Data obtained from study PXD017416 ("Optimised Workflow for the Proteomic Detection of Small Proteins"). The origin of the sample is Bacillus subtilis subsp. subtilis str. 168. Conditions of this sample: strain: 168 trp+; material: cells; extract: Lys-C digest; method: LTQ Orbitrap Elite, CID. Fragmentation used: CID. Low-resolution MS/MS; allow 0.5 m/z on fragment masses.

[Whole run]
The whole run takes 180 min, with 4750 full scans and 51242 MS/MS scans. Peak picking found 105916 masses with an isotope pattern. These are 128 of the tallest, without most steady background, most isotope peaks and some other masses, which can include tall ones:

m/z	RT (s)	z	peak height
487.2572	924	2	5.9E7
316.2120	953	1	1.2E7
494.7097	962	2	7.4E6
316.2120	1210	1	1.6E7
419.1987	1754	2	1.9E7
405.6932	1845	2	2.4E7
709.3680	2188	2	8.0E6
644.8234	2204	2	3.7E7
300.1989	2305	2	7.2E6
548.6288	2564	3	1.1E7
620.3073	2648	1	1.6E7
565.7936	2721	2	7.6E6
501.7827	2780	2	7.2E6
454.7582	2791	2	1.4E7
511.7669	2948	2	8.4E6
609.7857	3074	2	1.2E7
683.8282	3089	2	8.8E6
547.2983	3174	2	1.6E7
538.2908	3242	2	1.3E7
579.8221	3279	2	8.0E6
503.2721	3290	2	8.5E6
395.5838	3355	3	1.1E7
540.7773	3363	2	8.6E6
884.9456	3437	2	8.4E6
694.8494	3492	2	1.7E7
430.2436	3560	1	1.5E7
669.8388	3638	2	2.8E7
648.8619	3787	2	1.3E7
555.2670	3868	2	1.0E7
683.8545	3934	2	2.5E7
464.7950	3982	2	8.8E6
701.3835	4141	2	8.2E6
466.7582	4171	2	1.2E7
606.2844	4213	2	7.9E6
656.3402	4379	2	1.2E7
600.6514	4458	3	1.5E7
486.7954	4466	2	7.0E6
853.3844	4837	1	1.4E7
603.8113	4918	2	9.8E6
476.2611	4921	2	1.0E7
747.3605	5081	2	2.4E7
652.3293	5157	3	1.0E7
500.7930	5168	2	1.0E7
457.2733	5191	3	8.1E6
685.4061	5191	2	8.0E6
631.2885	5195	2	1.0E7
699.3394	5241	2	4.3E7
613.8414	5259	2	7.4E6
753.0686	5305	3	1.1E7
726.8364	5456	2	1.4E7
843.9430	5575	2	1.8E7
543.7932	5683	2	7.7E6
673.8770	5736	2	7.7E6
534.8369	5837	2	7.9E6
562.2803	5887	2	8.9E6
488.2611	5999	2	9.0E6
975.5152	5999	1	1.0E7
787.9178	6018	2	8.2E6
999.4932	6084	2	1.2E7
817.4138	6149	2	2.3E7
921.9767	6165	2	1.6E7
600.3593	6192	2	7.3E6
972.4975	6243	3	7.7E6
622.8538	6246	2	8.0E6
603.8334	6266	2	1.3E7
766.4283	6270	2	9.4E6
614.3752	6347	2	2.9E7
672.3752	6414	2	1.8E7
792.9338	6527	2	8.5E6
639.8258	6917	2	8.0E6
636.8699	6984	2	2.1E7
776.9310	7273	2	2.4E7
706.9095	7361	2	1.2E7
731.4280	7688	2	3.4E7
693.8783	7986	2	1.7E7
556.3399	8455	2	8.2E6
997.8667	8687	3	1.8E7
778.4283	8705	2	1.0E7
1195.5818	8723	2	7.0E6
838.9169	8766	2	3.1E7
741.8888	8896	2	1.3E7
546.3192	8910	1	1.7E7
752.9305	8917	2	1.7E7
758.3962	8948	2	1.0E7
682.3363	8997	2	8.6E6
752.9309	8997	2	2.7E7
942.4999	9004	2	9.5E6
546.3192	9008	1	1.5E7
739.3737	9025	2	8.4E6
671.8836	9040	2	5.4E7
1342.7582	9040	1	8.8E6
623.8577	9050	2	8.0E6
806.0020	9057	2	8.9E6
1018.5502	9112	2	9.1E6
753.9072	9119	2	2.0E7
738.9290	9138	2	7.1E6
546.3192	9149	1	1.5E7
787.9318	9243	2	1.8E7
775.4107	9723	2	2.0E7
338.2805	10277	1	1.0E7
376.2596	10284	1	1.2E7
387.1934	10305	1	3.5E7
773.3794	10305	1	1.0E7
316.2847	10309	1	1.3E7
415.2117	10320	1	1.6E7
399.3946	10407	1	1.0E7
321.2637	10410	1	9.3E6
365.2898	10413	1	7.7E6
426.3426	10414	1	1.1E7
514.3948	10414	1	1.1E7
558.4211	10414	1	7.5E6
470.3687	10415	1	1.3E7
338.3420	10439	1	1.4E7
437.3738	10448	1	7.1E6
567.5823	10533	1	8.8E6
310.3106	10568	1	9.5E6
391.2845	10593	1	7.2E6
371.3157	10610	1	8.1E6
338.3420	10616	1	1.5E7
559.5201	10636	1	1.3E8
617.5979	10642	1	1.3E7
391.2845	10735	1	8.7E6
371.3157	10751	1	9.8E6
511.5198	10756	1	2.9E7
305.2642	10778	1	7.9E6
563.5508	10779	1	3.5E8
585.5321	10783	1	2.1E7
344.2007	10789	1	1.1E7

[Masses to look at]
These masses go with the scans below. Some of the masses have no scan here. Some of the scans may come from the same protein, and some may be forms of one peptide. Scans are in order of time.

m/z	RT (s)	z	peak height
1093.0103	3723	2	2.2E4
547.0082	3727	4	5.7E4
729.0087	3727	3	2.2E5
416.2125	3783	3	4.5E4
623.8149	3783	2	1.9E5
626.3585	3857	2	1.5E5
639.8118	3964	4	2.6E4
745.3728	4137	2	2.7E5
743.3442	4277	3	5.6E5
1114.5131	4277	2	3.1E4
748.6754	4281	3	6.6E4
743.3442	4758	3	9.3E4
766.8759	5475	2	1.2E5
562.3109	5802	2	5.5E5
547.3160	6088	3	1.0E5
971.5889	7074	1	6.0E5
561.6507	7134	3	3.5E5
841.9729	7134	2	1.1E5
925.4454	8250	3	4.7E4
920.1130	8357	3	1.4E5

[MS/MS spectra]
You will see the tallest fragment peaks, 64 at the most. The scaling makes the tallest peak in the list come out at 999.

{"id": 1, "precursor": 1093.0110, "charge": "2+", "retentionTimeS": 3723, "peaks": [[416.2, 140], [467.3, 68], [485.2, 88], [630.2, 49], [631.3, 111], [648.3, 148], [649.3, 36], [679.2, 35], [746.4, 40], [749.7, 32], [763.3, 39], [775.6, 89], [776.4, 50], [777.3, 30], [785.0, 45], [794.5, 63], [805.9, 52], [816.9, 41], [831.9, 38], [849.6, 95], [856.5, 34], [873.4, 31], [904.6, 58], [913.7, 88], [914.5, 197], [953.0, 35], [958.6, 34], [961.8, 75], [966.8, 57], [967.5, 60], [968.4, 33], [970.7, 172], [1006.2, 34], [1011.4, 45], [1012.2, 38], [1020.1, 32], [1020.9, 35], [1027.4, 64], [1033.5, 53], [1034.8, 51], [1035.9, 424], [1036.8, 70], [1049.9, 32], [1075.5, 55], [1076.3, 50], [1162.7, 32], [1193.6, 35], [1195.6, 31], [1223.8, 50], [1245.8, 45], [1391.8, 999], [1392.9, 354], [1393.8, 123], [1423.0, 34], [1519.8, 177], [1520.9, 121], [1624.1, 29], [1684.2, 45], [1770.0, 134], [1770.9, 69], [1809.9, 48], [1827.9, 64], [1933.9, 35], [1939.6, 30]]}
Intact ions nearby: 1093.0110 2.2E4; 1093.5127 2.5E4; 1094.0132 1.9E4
Top candidate: DHYSYKPAETSMSAEELVK (0.99)
From: Uncharacterized protein YjoA (yjoA, O34334)
Peak labels: 1391.8 = y13, 1035.9 = y18²⁺, 1392.9 = y13 iso1, 1519.8 = y14, 970.7 = b17²⁺, 648.3 = b5-H2O, 416.2 = b3, 1770.0 = y16, 1520.9 = y14 iso1, 849.6 = b15²⁺, 775.6 = y7, 485.2 = b4-H2O, 1770.9 = y16 iso1, 794.5 = b6, 1223.8 = y11, 1809.9 = b16-NH3, 785.0 = b14²⁺, 873.4 = b7-H2O

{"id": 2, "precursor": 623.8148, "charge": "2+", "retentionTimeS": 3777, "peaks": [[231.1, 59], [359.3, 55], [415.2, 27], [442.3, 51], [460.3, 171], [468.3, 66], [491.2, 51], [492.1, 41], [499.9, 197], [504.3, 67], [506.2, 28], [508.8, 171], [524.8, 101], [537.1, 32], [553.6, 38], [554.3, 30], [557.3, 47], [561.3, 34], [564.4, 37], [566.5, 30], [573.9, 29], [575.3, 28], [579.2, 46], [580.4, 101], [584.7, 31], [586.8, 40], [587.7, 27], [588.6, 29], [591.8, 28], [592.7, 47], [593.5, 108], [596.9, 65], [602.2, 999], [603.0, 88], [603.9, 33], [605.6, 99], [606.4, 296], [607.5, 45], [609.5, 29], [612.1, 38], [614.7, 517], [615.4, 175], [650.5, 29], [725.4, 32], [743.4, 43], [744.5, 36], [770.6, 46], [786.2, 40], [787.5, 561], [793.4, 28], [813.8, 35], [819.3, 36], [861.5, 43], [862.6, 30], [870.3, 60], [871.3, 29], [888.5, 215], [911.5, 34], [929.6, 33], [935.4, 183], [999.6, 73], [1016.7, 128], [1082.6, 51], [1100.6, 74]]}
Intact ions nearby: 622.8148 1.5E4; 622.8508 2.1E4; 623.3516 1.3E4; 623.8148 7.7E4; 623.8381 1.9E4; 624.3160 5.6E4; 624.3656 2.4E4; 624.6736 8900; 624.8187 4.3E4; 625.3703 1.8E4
Top candidate: TEQTPWWK[Carbamyl]K (0.90)
From: Trehalose-6-phosphate hydrolase (treA, P39795)
Peak labels: 787.5 = y5, 614.7 = parent-H2O²⁺, 888.5 = y6, 499.9 = y7-H2O²⁺, 460.3 = b4, 508.8 = y7²⁺, 1016.7 = y7, 1100.6 = b8, 999.6 = y7-NH3, 504.3 = y3, 231.1 = b2, 359.3 = b3, 1082.6 = b8-H2O, 442.3 = b4-H2O, 557.3 = b5, 743.4 = b6, 911.5 = b7-H2O, 929.6 = b7, 725.4 = b6-H2O

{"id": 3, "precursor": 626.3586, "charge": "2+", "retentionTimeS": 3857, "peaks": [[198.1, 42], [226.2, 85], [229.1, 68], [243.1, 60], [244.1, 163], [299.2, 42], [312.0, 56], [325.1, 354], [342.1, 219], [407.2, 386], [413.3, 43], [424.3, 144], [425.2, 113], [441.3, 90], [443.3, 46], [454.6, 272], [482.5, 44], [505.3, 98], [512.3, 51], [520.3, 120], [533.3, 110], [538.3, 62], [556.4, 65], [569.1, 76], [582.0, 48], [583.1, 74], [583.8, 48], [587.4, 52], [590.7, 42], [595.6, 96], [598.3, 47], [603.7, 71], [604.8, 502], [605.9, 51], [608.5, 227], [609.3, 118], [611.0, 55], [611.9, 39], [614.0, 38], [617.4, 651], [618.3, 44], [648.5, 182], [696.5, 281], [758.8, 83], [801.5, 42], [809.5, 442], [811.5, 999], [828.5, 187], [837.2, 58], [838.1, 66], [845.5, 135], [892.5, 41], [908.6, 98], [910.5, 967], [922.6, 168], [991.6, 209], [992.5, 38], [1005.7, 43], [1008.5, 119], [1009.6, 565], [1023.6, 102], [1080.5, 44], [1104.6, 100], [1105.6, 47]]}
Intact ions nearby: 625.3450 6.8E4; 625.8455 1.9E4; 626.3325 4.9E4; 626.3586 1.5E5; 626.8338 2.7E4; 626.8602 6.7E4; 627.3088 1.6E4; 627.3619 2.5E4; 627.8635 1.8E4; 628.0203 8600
Top candidate: K[Carbamyl]AVVYQIYPK (0.60) or [Carbamyl]-KAVVYQIYPK (0.30)
The site of the modification is ambiguous.
From: Trehalose-6-phosphate hydrolase (treA, P39795)
Peak labels (top candidate): 811.5 = y6, 910.5 = y7, 617.4 = parent-H2O²⁺, 1009.6 = y8, 407.2 = y3, 325.1 = b3-NH3 or y5²⁺, 342.1 = b3, 991.6 = b8-NH3, 828.5 = b7-NH3, 648.5 = y5, 244.1 = y2, 424.3 = b4-NH3, 845.5 = b7, 520.3 = y4, 1008.5 = b8, 441.3 = b4, 226.2 = b2-NH3 or y2-H2O, 243.1 = b2, 587.4 = b5-NH3, 1080.5 = y9, 413.3 = a4, 892.5 = y7-H2O

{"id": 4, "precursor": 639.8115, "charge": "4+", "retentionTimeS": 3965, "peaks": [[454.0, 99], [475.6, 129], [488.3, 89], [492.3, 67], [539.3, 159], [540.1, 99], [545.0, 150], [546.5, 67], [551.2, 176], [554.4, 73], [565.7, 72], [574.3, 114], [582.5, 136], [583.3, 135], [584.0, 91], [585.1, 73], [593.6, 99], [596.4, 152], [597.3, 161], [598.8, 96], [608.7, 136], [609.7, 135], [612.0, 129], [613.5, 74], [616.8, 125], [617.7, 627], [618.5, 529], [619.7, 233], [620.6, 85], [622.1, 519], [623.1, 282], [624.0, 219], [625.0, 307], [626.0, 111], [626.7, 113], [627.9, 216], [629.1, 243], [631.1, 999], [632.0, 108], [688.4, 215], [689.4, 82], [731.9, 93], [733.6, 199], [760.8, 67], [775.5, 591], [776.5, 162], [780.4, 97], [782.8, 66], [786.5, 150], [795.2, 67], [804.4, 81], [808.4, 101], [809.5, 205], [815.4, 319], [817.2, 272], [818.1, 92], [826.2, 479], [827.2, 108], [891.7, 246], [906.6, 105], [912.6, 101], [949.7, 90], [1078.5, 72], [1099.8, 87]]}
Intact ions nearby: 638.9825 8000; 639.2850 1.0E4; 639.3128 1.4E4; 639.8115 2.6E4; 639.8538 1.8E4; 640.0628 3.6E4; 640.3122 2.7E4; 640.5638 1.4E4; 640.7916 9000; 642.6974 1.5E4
Top candidate: unidentified

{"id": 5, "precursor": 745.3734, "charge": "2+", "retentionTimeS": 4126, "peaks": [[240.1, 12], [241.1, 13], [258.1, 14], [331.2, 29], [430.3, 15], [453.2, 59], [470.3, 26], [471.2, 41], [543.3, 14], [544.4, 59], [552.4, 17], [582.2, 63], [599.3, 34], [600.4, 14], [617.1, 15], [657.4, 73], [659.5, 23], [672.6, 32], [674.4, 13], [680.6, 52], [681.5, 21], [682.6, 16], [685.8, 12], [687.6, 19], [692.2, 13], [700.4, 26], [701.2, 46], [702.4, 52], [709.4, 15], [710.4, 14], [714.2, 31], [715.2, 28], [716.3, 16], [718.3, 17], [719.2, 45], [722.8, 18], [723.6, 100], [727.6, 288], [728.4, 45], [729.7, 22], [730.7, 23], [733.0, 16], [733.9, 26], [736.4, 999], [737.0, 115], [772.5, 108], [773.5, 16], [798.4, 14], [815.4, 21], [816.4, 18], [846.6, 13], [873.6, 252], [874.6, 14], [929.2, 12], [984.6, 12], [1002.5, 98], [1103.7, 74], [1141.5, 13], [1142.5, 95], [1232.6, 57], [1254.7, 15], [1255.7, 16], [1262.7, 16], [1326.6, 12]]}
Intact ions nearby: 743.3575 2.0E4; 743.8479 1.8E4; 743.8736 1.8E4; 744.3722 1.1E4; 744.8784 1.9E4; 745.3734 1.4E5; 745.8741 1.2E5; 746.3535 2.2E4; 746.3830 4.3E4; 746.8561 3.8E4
Top candidate: QEETETDLNVLAK (0.99)
From: Uncharacterized protein YjoA (yjoA, O34334)
Peak labels: 736.4 = parent-H2O²⁺, 873.6 = y8, 772.5 = y7, 1002.5 = y9, 1142.5 = b10-NH3, 1103.7 = y10, 657.4 = y6, 544.4 = y5, 1232.6 = y11, 701.2 = b6-NH3, 471.2 = b4-NH3, 599.3 = b5-H2O, 331.2 = y3, 700.4 = b6-H2O, 470.3 = b4-H2O, 815.4 = b7-H2O, 718.3 = b6, 773.5 = y7 iso1, 430.3 = y4, 874.6 = y8 iso1

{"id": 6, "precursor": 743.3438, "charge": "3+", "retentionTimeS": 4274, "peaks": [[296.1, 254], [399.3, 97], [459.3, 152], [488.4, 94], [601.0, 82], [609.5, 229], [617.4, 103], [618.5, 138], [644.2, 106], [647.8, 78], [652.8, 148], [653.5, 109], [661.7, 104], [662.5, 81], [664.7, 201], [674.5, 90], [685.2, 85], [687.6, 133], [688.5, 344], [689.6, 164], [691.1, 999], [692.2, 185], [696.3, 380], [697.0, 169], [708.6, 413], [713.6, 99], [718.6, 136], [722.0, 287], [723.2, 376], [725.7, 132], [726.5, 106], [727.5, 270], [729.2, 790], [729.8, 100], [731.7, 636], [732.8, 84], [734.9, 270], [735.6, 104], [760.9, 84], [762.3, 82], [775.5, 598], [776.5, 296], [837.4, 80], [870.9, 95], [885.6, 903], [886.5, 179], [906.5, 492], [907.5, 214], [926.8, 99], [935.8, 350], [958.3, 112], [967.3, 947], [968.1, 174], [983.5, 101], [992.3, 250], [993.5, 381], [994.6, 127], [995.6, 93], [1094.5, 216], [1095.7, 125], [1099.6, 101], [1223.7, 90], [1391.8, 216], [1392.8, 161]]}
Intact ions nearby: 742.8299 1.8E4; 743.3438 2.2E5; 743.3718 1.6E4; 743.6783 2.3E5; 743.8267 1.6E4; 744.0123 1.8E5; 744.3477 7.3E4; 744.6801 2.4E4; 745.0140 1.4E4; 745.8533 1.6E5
Against scan 1, this peptide measures about 43.00 Da heavier. The peaks in common include scan 1's y7, y11 and y13. Moved by the same mass, divided by the ion's charge: that scan's b3 to 459.3, b6 to 837.4, b15²⁺ to 870.9, b17²⁺ to 992.3.
Top candidate: [Carbamyl]-DHYSYKPAETSMSAEELVK (0.80) or other (0.20)
From: Uncharacterized protein YjoA (yjoA, O34334), if the peptide is right
Peak labels: 691.1 = y18³⁺, 967.3 = y17²⁺, 885.6 = y16²⁺, 775.5 = y7, 906.5 = y8, 993.5 = y9, 696.3 = y13²⁺, 935.8 = b16²⁺, 688.5 = y6, 776.5 = y7 iso1, 727.5 = b12²⁺, 296.1 = b2, 992.3 = b17²⁺, 609.5 = b10-H2O²⁺, 1391.8 = y13, 1094.5 = y10, 907.5 = y8 iso1, 689.6 = y6 iso1, 1392.8 = y13 iso1, 459.3 = b3, 652.8 = b11-H2O²⁺, 618.5 = b10²⁺, 994.6 = y9 iso1, 661.7 = b11²⁺ or b17³⁺, 617.4 = y5, 870.9 = b15²⁺, 488.4 = y4, 1223.7 = y11, 760.9 = y14²⁺, 837.4 = b6, 647.8 = y12²⁺

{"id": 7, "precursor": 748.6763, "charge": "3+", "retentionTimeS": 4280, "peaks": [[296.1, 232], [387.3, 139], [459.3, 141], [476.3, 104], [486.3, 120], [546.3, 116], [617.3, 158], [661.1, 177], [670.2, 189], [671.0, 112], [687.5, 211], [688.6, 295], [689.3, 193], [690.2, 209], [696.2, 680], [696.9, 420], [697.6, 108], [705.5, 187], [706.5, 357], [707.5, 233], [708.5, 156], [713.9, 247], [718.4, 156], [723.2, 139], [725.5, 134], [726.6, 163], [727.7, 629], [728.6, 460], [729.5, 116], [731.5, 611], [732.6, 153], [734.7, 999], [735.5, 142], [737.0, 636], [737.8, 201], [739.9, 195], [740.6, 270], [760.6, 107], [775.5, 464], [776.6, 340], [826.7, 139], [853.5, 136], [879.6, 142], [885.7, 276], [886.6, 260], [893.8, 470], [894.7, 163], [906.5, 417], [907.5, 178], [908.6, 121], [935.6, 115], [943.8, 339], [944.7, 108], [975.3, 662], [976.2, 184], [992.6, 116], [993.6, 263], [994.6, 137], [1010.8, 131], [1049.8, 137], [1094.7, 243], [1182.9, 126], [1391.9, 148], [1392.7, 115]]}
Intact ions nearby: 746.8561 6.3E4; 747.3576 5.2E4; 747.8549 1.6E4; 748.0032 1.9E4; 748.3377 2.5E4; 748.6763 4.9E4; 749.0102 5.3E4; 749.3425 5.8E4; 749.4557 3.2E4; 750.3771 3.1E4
Top candidate: [Carbamyl]-DH[Oxidation]YSYKPAETSMSAEELVK (0.20) or [Carbamyl]-DHYSYKPAETSM[Oxidation]SAEELVK (0.15) or [Carbamyl]-DHYSYKP[Oxidation]AETSMSAEELVK (0.05) or other (0.60)
The site of the modification is ambiguous.
From: Uncharacterized protein YjoA (yjoA, O34334), if the peptide is right
Peak labels (top candidate): 696.2 = y18³⁺ or y13²⁺, 775.5 = y7, 906.5 = y8, 943.8 = b16²⁺, 688.6 = y6, 885.7 = y16²⁺, 993.6 = y9, 1094.7 = y10, 687.5 = y13-H2O²⁺, 670.2 = b11²⁺, 907.5 = y8 iso1, 617.3 = y5, 1391.9 = y13, 994.6 = y9 iso1, 1049.8 = b18²⁺, 853.5 = b6, 725.5 = b5, 1392.7 = y13 iso1, 760.6 = y14²⁺

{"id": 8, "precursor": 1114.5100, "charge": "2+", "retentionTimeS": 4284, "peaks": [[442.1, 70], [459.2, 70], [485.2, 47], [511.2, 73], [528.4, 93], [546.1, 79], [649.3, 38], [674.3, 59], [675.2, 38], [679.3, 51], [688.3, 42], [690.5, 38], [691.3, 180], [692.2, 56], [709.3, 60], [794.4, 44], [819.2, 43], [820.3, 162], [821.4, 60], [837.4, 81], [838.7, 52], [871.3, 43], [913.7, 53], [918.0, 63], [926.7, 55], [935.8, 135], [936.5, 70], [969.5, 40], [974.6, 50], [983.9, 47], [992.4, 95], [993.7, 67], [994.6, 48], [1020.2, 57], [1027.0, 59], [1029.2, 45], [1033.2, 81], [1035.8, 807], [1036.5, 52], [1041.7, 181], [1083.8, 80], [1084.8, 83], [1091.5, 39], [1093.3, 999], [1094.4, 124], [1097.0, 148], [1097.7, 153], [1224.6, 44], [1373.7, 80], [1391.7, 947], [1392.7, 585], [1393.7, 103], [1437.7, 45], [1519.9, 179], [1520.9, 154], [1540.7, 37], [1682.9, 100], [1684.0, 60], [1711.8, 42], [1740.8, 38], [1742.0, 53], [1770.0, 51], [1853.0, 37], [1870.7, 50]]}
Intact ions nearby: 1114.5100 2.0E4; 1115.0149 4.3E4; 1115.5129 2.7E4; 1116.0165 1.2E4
Compared with scan 1, the neutral mass is about 43.00 Da heavier. Recurring here: scan 1's y13, y14, y16 and y18²⁺. Moved by the same mass: scan 1's b3 to 459.2, b6 to 837.4.
Top candidate: [Carbamyl]-DHYSYKPAETSMSAEELVK (0.85) or other (0.15)
From: Uncharacterized protein YjoA (yjoA, O34334)
Peak labels: 1391.7 = y13, 1035.8 = y18²⁺, 1392.7 = y13 iso1, 1041.7 = b18²⁺, 691.3 = b5-H2O, 1519.9 = y14, 820.3 = b6-NH3, 1520.9 = y14 iso1, 935.8 = b16²⁺, 1682.9 = y15, 528.4 = b4-H2O, 837.4 = b6, 1373.7 = y13-H2O, 546.1 = b4, 459.2 = b3, 993.7 = y9, 709.3 = b5, 1684.0 = y15 iso1, 821.4 = b6-NH3 iso1, 1770.0 = y16, 994.6 = y9 iso1, 688.3 = y6, 1740.8 = b15, 1540.7 = b13

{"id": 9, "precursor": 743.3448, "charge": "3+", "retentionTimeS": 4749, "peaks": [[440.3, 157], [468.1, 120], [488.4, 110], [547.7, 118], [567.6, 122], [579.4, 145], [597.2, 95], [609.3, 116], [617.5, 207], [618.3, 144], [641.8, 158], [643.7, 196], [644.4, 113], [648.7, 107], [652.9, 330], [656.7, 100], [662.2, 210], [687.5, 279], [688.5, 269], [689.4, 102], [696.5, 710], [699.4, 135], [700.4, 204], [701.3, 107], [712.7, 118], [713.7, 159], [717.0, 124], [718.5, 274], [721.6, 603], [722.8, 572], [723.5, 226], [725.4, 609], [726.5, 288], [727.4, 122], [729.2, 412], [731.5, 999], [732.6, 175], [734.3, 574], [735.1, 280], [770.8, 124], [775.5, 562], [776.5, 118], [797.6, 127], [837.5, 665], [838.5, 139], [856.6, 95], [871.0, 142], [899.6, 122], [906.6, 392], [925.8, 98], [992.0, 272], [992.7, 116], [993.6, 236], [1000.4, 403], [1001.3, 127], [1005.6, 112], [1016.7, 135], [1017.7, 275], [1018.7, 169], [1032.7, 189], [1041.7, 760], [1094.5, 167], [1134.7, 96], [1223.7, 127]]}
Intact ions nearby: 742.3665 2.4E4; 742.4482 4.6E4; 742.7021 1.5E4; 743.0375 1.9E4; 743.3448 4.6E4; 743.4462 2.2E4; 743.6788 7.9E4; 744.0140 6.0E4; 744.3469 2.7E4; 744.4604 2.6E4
Same neutral mass as scan 8, at another charge, but 8 min later. A modification may sit on another residue here, which would move the fragments between the two sites. Shared peaks include scan 8's b6, b18²⁺, y6 and y9.
Top candidate: DHYSYK[Carbamyl]PAETSMSAEELVK (0.70) or [Carbamyl]-DHYSYKPAETSMSAEELVK (0.20)
The site of the modification is ambiguous.
From: Uncharacterized protein YjoA (yjoA, O34334)
Peak labels (top candidate): 1041.7 = b18²⁺, 696.5 = y13²⁺, 837.5 = b6, 775.5 = y7, 906.6 = y8, 652.9 = b11-H2O²⁺, 992.0 = b17²⁺, 688.5 = y6, 993.6 = y9, 617.5 = y5, 1032.7 = b18-H2O²⁺, 871.0 = b15²⁺, 838.5 = b6 iso1, 1223.7 = y11, 797.6 = b14-H2O²⁺, 776.5 = y7 iso1, 1005.6 = b8, 488.4 = y4, 689.4 = y6 iso1

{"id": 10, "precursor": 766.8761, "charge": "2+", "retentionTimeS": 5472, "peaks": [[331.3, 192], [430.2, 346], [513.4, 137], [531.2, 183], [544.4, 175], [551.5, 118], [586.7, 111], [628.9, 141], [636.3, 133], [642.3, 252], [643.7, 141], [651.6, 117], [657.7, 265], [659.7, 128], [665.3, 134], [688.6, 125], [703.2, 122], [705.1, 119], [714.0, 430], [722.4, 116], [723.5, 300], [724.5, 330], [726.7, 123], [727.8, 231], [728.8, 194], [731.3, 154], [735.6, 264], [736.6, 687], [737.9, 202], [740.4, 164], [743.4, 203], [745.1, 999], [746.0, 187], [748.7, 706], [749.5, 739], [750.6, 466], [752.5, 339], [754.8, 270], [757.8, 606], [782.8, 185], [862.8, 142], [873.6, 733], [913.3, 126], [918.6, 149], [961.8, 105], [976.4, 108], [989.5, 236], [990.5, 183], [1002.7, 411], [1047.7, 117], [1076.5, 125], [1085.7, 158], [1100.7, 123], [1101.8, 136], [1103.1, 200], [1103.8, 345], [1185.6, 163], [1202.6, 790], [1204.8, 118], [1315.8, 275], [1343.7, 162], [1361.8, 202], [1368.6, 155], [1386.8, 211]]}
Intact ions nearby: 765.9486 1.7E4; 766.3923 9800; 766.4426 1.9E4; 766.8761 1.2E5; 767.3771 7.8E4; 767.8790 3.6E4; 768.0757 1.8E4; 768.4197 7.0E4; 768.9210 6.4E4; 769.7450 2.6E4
Relative to scan 5, this peptide measures about 43.01 Da heavier. The peaks in common include that scan's y3, y5, y6, y8, y9 and y10.
Top candidate: [Carbamyl]-QEETETDLNVLAK (0.90)
From: Uncharacterized protein YjoA (yjoA, O34334)
Peak labels: 1202.6 = b10, 873.6 = y8, 757.8 = parent-H2O²⁺, 1002.7 = y9, 430.2 = b3, 1103.8 = y10, 1315.8 = b11, 657.7 = y6, 642.3 = b5-H2O, 989.5 = b8, 1386.8 = b12, 743.4 = b6-H2O, 1361.8 = y12, 331.3 = y3, 531.2 = b4, 990.5 = b8 iso1, 544.4 = y5, 1185.6 = b10-NH3, 1085.7 = y10-H2O or b9-H2O, 1368.6 = b12-H2O, 513.4 = b4-H2O

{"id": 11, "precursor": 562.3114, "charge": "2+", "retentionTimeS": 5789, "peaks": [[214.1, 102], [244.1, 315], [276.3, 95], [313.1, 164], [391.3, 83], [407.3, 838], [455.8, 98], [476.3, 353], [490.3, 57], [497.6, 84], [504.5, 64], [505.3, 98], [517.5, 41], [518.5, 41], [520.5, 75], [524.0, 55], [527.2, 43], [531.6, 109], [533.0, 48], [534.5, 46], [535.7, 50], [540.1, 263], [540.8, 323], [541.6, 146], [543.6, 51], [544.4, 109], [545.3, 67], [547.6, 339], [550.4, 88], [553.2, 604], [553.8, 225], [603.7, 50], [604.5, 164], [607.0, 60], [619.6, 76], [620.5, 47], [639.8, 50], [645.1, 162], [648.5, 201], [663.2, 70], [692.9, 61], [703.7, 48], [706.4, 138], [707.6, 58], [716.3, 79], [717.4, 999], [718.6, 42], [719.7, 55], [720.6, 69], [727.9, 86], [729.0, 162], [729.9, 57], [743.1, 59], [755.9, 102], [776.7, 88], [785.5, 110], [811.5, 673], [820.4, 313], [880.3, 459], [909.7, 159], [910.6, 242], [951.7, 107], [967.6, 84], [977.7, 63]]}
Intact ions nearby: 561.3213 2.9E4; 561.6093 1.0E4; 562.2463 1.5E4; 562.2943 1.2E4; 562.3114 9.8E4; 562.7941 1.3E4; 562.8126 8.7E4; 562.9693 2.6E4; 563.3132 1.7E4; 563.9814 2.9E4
Top candidate: [Carbamyl]-AVVYQIYPK (0.90)
From: Trehalose-6-phosphate hydrolase (treA, P39795)
Peak labels: 717.4 = b6, 407.3 = y3, 811.5 = y6, 553.2 = parent-H2O²⁺, 880.3 = b7, 476.3 = b4, 244.1 = y2, 910.6 = y7, 648.5 = y5, 604.5 = b5, 313.1 = b3, 214.1 = b2, 505.3 = y8²⁺, 455.8 = y7²⁺, 520.5 = y4

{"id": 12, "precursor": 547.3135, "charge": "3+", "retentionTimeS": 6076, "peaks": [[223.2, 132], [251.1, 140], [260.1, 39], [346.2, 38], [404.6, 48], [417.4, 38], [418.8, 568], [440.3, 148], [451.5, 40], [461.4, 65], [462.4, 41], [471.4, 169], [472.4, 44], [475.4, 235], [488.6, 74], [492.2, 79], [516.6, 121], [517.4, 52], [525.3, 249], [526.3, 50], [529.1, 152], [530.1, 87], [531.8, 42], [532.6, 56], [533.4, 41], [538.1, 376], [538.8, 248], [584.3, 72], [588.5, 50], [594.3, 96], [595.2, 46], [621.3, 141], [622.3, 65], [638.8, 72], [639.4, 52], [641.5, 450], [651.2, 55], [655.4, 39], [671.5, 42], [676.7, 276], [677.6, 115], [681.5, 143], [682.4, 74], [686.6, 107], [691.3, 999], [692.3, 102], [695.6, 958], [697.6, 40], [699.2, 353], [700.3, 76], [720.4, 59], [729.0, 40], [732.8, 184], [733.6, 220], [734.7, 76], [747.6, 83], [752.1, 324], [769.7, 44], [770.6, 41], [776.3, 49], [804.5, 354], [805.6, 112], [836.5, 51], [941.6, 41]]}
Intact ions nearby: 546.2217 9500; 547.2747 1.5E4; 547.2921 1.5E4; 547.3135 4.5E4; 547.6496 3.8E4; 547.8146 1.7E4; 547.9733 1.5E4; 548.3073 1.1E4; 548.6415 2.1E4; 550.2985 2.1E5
Top candidate: HILTSFHLFANVIK (0.99)
From: Uncharacterized protein YjoA (yjoA, O34334)
Peak labels: 691.3 = y6, 695.6 = y12²⁺, 418.8 = b7²⁺, 641.5 = b11²⁺, 804.5 = y7, 699.2 = b6, 752.1 = y13²⁺, 475.4 = b8²⁺, 471.4 = y8²⁺, 251.1 = b2, 223.2 = a2, 805.6 = y7 iso1, 692.3 = y6 iso1, 747.6 = b13²⁺, 700.3 = b6 iso1, 638.8 = y11²⁺, 584.3 = b10²⁺, 836.5 = b7, 588.5 = y10²⁺, 941.6 = y8, 260.1 = y2

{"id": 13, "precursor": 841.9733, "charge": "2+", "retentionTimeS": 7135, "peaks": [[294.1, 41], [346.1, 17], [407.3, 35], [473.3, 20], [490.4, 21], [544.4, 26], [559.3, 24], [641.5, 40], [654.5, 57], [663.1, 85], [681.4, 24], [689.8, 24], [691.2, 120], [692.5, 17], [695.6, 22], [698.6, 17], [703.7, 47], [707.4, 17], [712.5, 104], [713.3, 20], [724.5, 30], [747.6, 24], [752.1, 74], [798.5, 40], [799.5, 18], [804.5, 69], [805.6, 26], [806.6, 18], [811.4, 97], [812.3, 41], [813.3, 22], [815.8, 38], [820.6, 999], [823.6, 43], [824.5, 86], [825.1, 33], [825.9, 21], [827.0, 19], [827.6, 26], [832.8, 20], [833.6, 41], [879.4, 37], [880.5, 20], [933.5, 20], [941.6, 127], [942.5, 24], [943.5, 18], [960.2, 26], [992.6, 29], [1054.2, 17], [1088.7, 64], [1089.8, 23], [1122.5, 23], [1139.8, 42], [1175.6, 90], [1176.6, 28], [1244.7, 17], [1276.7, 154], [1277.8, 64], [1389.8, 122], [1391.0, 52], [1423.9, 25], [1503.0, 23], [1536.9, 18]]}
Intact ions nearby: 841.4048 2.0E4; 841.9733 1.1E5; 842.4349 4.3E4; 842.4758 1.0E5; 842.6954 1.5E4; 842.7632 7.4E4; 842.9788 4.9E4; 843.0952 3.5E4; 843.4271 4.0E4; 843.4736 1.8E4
Against scan 12, the neutral mass is about 43.01 Da heavier. Recurring here: that scan's y6, y7, y8, y12²⁺ and y13²⁺. Shifted by that mass, divided by the ion's charge: that scan's b2 to 294.1, b7 to 879.4, b11²⁺ to 663.1.
Top candidate: [Carbamyl]-HILTSFHLFANVIK (0.85) or other (0.15)
From: Uncharacterized protein YjoA (yjoA, O34334)
Peak labels: 1276.7 = y11, 941.6 = y8, 1389.8 = y12, 691.2 = y6, 712.5 = b12²⁺, 1175.6 = y10, 663.1 = b11²⁺, 752.1 = y13²⁺, 804.5 = y7, 1088.7 = y9, 1277.8 = y11 iso1, 1391.0 = y12 iso1, 294.1 = b2, 879.4 = b7, 407.3 = b3, 724.5 = b6-H2O, 992.6 = b8, 1176.6 = y10 iso1, 544.4 = y5, 805.6 = y7 iso1, 942.5 = y8 iso1, 1122.5 = b9-NH3, 1503.0 = y13, 1089.8 = y9 iso1, 695.6 = y12²⁺, 490.4 = b4-H2O, 880.5 = b7 iso1, 473.3 = y4, 1536.9 = b13

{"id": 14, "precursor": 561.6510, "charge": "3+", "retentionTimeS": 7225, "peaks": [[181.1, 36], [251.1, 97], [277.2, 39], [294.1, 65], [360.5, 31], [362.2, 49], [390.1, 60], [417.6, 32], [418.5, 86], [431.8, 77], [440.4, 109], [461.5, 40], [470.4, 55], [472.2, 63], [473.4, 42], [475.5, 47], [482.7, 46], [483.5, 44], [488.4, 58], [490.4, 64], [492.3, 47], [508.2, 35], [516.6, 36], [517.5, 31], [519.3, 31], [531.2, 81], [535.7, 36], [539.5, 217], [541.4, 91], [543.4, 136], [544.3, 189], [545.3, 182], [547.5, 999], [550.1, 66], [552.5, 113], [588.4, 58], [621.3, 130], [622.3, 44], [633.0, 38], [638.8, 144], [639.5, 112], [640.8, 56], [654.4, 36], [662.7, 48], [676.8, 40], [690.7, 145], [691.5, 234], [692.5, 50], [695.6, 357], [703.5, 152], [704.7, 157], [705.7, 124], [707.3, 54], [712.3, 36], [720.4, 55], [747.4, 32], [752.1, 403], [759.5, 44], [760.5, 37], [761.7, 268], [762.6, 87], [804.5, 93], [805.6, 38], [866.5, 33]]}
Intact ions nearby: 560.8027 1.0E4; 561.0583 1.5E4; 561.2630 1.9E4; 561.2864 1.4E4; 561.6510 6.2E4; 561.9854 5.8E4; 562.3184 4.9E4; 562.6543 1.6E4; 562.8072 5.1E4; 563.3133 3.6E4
The same neutral mass as scan 13, in a different charge state. Recurring here: that scan's b2, y5, y6, y7, y12²⁺ and y13²⁺.
Top candidate: [Carbamyl]-HILTSFHLFANVIK (0.85) or other (0.15)
From: Uncharacterized protein YjoA (yjoA, O34334)
Peak labels: 752.1 = y13²⁺, 695.6 = y12²⁺, 691.5 = y6, 544.3 = y5, 703.5 = b12-H2O²⁺, 638.8 = y11²⁺, 440.4 = b7²⁺, 804.5 = y7, 294.1 = b2, 588.4 = y10²⁺, 692.5 = y6 iso1, 805.6 = y7 iso1, 181.1 = b1, 508.2 = b4

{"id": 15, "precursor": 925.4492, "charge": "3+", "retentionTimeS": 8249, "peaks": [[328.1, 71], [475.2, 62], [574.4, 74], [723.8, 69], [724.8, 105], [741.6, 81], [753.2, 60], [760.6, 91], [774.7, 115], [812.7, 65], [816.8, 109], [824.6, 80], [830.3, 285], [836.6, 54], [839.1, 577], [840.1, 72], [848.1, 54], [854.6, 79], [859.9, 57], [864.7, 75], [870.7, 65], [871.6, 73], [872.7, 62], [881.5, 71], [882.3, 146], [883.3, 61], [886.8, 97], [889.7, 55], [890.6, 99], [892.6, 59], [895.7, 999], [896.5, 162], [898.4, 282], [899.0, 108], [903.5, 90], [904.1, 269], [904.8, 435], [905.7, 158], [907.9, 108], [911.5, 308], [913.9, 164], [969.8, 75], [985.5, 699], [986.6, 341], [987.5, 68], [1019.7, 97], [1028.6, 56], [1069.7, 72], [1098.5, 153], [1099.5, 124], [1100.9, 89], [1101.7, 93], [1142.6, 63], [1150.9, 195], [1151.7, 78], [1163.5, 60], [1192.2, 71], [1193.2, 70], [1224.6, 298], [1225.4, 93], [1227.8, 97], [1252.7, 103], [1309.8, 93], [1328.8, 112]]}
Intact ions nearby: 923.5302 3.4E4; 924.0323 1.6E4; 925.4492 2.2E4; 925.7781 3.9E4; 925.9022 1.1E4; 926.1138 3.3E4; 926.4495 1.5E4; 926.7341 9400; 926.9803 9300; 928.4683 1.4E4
Top candidate: [Carbamyl]-GNLFVYVREMGHTELPFYQQRM[Oxidation] (0.85) or other (0.15)
From: Uncharacterized protein YjoA (yjoA, O34334)
Peak labels: 895.7 = b15²⁺, 985.5 = y7, 839.1 = b14²⁺, 986.6 = y7 iso1, 1150.9 = y18²⁺, 1098.5 = y8, 1099.5 = y8 iso1, 774.7 = b13²⁺, 1328.8 = y10, 816.8 = y19³⁺, 1252.7 = b10, 1019.7 = y16²⁺, 1309.8 = b11, 1100.9 = y17²⁺, 741.6 = y5, 574.4 = b5, 328.1 = b3, 475.2 = b4, 1163.5 = b19²⁺, 836.6 = b7

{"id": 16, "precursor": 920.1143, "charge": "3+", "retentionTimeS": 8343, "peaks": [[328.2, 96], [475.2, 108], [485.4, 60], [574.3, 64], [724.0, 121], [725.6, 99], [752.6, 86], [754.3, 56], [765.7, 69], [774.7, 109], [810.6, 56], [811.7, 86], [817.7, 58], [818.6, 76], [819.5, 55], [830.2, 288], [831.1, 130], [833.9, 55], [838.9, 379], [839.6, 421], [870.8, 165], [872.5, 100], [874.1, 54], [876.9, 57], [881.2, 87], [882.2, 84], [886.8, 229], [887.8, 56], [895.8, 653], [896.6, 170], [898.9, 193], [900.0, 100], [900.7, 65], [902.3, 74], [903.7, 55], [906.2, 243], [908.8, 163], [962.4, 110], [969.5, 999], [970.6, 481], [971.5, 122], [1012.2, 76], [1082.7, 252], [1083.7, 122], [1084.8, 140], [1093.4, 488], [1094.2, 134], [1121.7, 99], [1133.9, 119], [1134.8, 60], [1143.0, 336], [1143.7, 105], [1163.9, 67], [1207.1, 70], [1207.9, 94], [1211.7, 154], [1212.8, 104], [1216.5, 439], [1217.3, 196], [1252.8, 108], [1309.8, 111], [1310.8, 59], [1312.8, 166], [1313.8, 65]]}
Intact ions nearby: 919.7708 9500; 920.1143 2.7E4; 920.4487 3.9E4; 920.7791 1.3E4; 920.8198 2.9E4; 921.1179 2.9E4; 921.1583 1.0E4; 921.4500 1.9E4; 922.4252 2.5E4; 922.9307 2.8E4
Relative to scan 15, the neutral mass is about 16.00 Da lighter. Shared peaks include scan 15's b3, b4, b5, b10, b11, b13²⁺, b14²⁺ and b15²⁺. Moved by the same mass, divided by the ion's charge: that scan's y7 to 969.5, y8 to 1082.7, y10 to 1312.8, y17²⁺ to 1093.4, y18²⁺ to 1143.0.
Top candidate: [Carbamyl]-GNLFVYVREMGHTELPFYQQRM (0.80) or other (0.20)
From: Uncharacterized protein YjoA (yjoA, O34334), if the peptide is right
Peak labels: 969.5 = y7, 895.8 = b15²⁺, 1093.4 = y17²⁺, 970.6 = y7 iso1, 1216.5 = y19²⁺, 838.9 = b14²⁺, 1143.0 = y18²⁺, 830.2 = b14-H2O²⁺, 1082.7 = y8, 1312.8 = y10, 870.8 = b21³⁺, 1211.7 = y9, 1083.7 = y8 iso1, 724.0 = b12²⁺, 1133.9 = y18-H2O²⁺, 1309.8 = b11, 962.4 = y15²⁺, 774.7 = b13²⁺, 1252.8 = b10, 475.2 = b4, 1212.8 = y9 iso1, 872.5 = y6, 1121.7 = b9, 725.6 = y5 or y11²⁺, 328.2 = b3, 765.7 = b13-H2O²⁺, 1313.8 = y10 iso1, 574.3 = b5, 485.4 = y7²⁺, 1310.8 = b11 iso1, 754.3 = y12²⁺, 810.6 = y13-H2O²⁺

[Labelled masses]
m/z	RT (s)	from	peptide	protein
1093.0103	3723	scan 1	DHYSYKPAETSMSAEELVK	yjoA
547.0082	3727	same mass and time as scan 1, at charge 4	DHYSYKPAETSMSAEELVK	yjoA
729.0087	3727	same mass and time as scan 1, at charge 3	DHYSYKPAETSMSAEELVK	yjoA
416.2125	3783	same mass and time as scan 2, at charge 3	TEQTPWWK[Carbamyl]K	treA
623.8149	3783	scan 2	TEQTPWWK[Carbamyl]K	treA
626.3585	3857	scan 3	K[Carbamyl]AVVYQIYPK (site uncertain)	treA
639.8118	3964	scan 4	unknown	-
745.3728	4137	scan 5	QEETETDLNVLAK	yjoA
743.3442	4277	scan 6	[Carbamyl]-DHYSYKPAETSMSAEELVK (uncertain)	yjoA, if the peptide is right
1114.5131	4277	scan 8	[Carbamyl]-DHYSYKPAETSMSAEELVK	yjoA
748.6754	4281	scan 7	[Carbamyl]-DH[Oxidation]YSYKPAETSMSAEELVK (only a guess)	yjoA, if the peptide is right
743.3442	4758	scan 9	DHYSYK[Carbamyl]PAETSMSAEELVK (site uncertain)	yjoA
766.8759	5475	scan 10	[Carbamyl]-QEETETDLNVLAK	yjoA
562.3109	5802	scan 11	[Carbamyl]-AVVYQIYPK	treA
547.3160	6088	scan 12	HILTSFHLFANVIK	yjoA
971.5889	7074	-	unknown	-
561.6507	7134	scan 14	[Carbamyl]-HILTSFHLFANVIK	yjoA
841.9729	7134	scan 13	[Carbamyl]-HILTSFHLFANVIK	yjoA
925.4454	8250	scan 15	[Carbamyl]-GNLFVYVREMGHTELPFYQQRM[Oxidation]	yjoA
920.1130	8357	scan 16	[Carbamyl]-GNLFVYVREMGHTELPFYQQRM (uncertain)	yjoA, if the peptide is right

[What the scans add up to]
- Scans 1, 5, 8, 9, 10, 12, 13, 14 and 15: 4 peptides of Uncharacterized protein YjoA (yjoA, O34334). These scans cover residues 28-60, 71-83 and 133-154 of its 154 residues. Scans 6, 7 and 16 may belong here too.
- Scans 2, 3 and 11: 3 peptides of Trehalose-6-phosphate hydrolase (treA, P39795). These scans cover residues 3-20 of its 561 residues.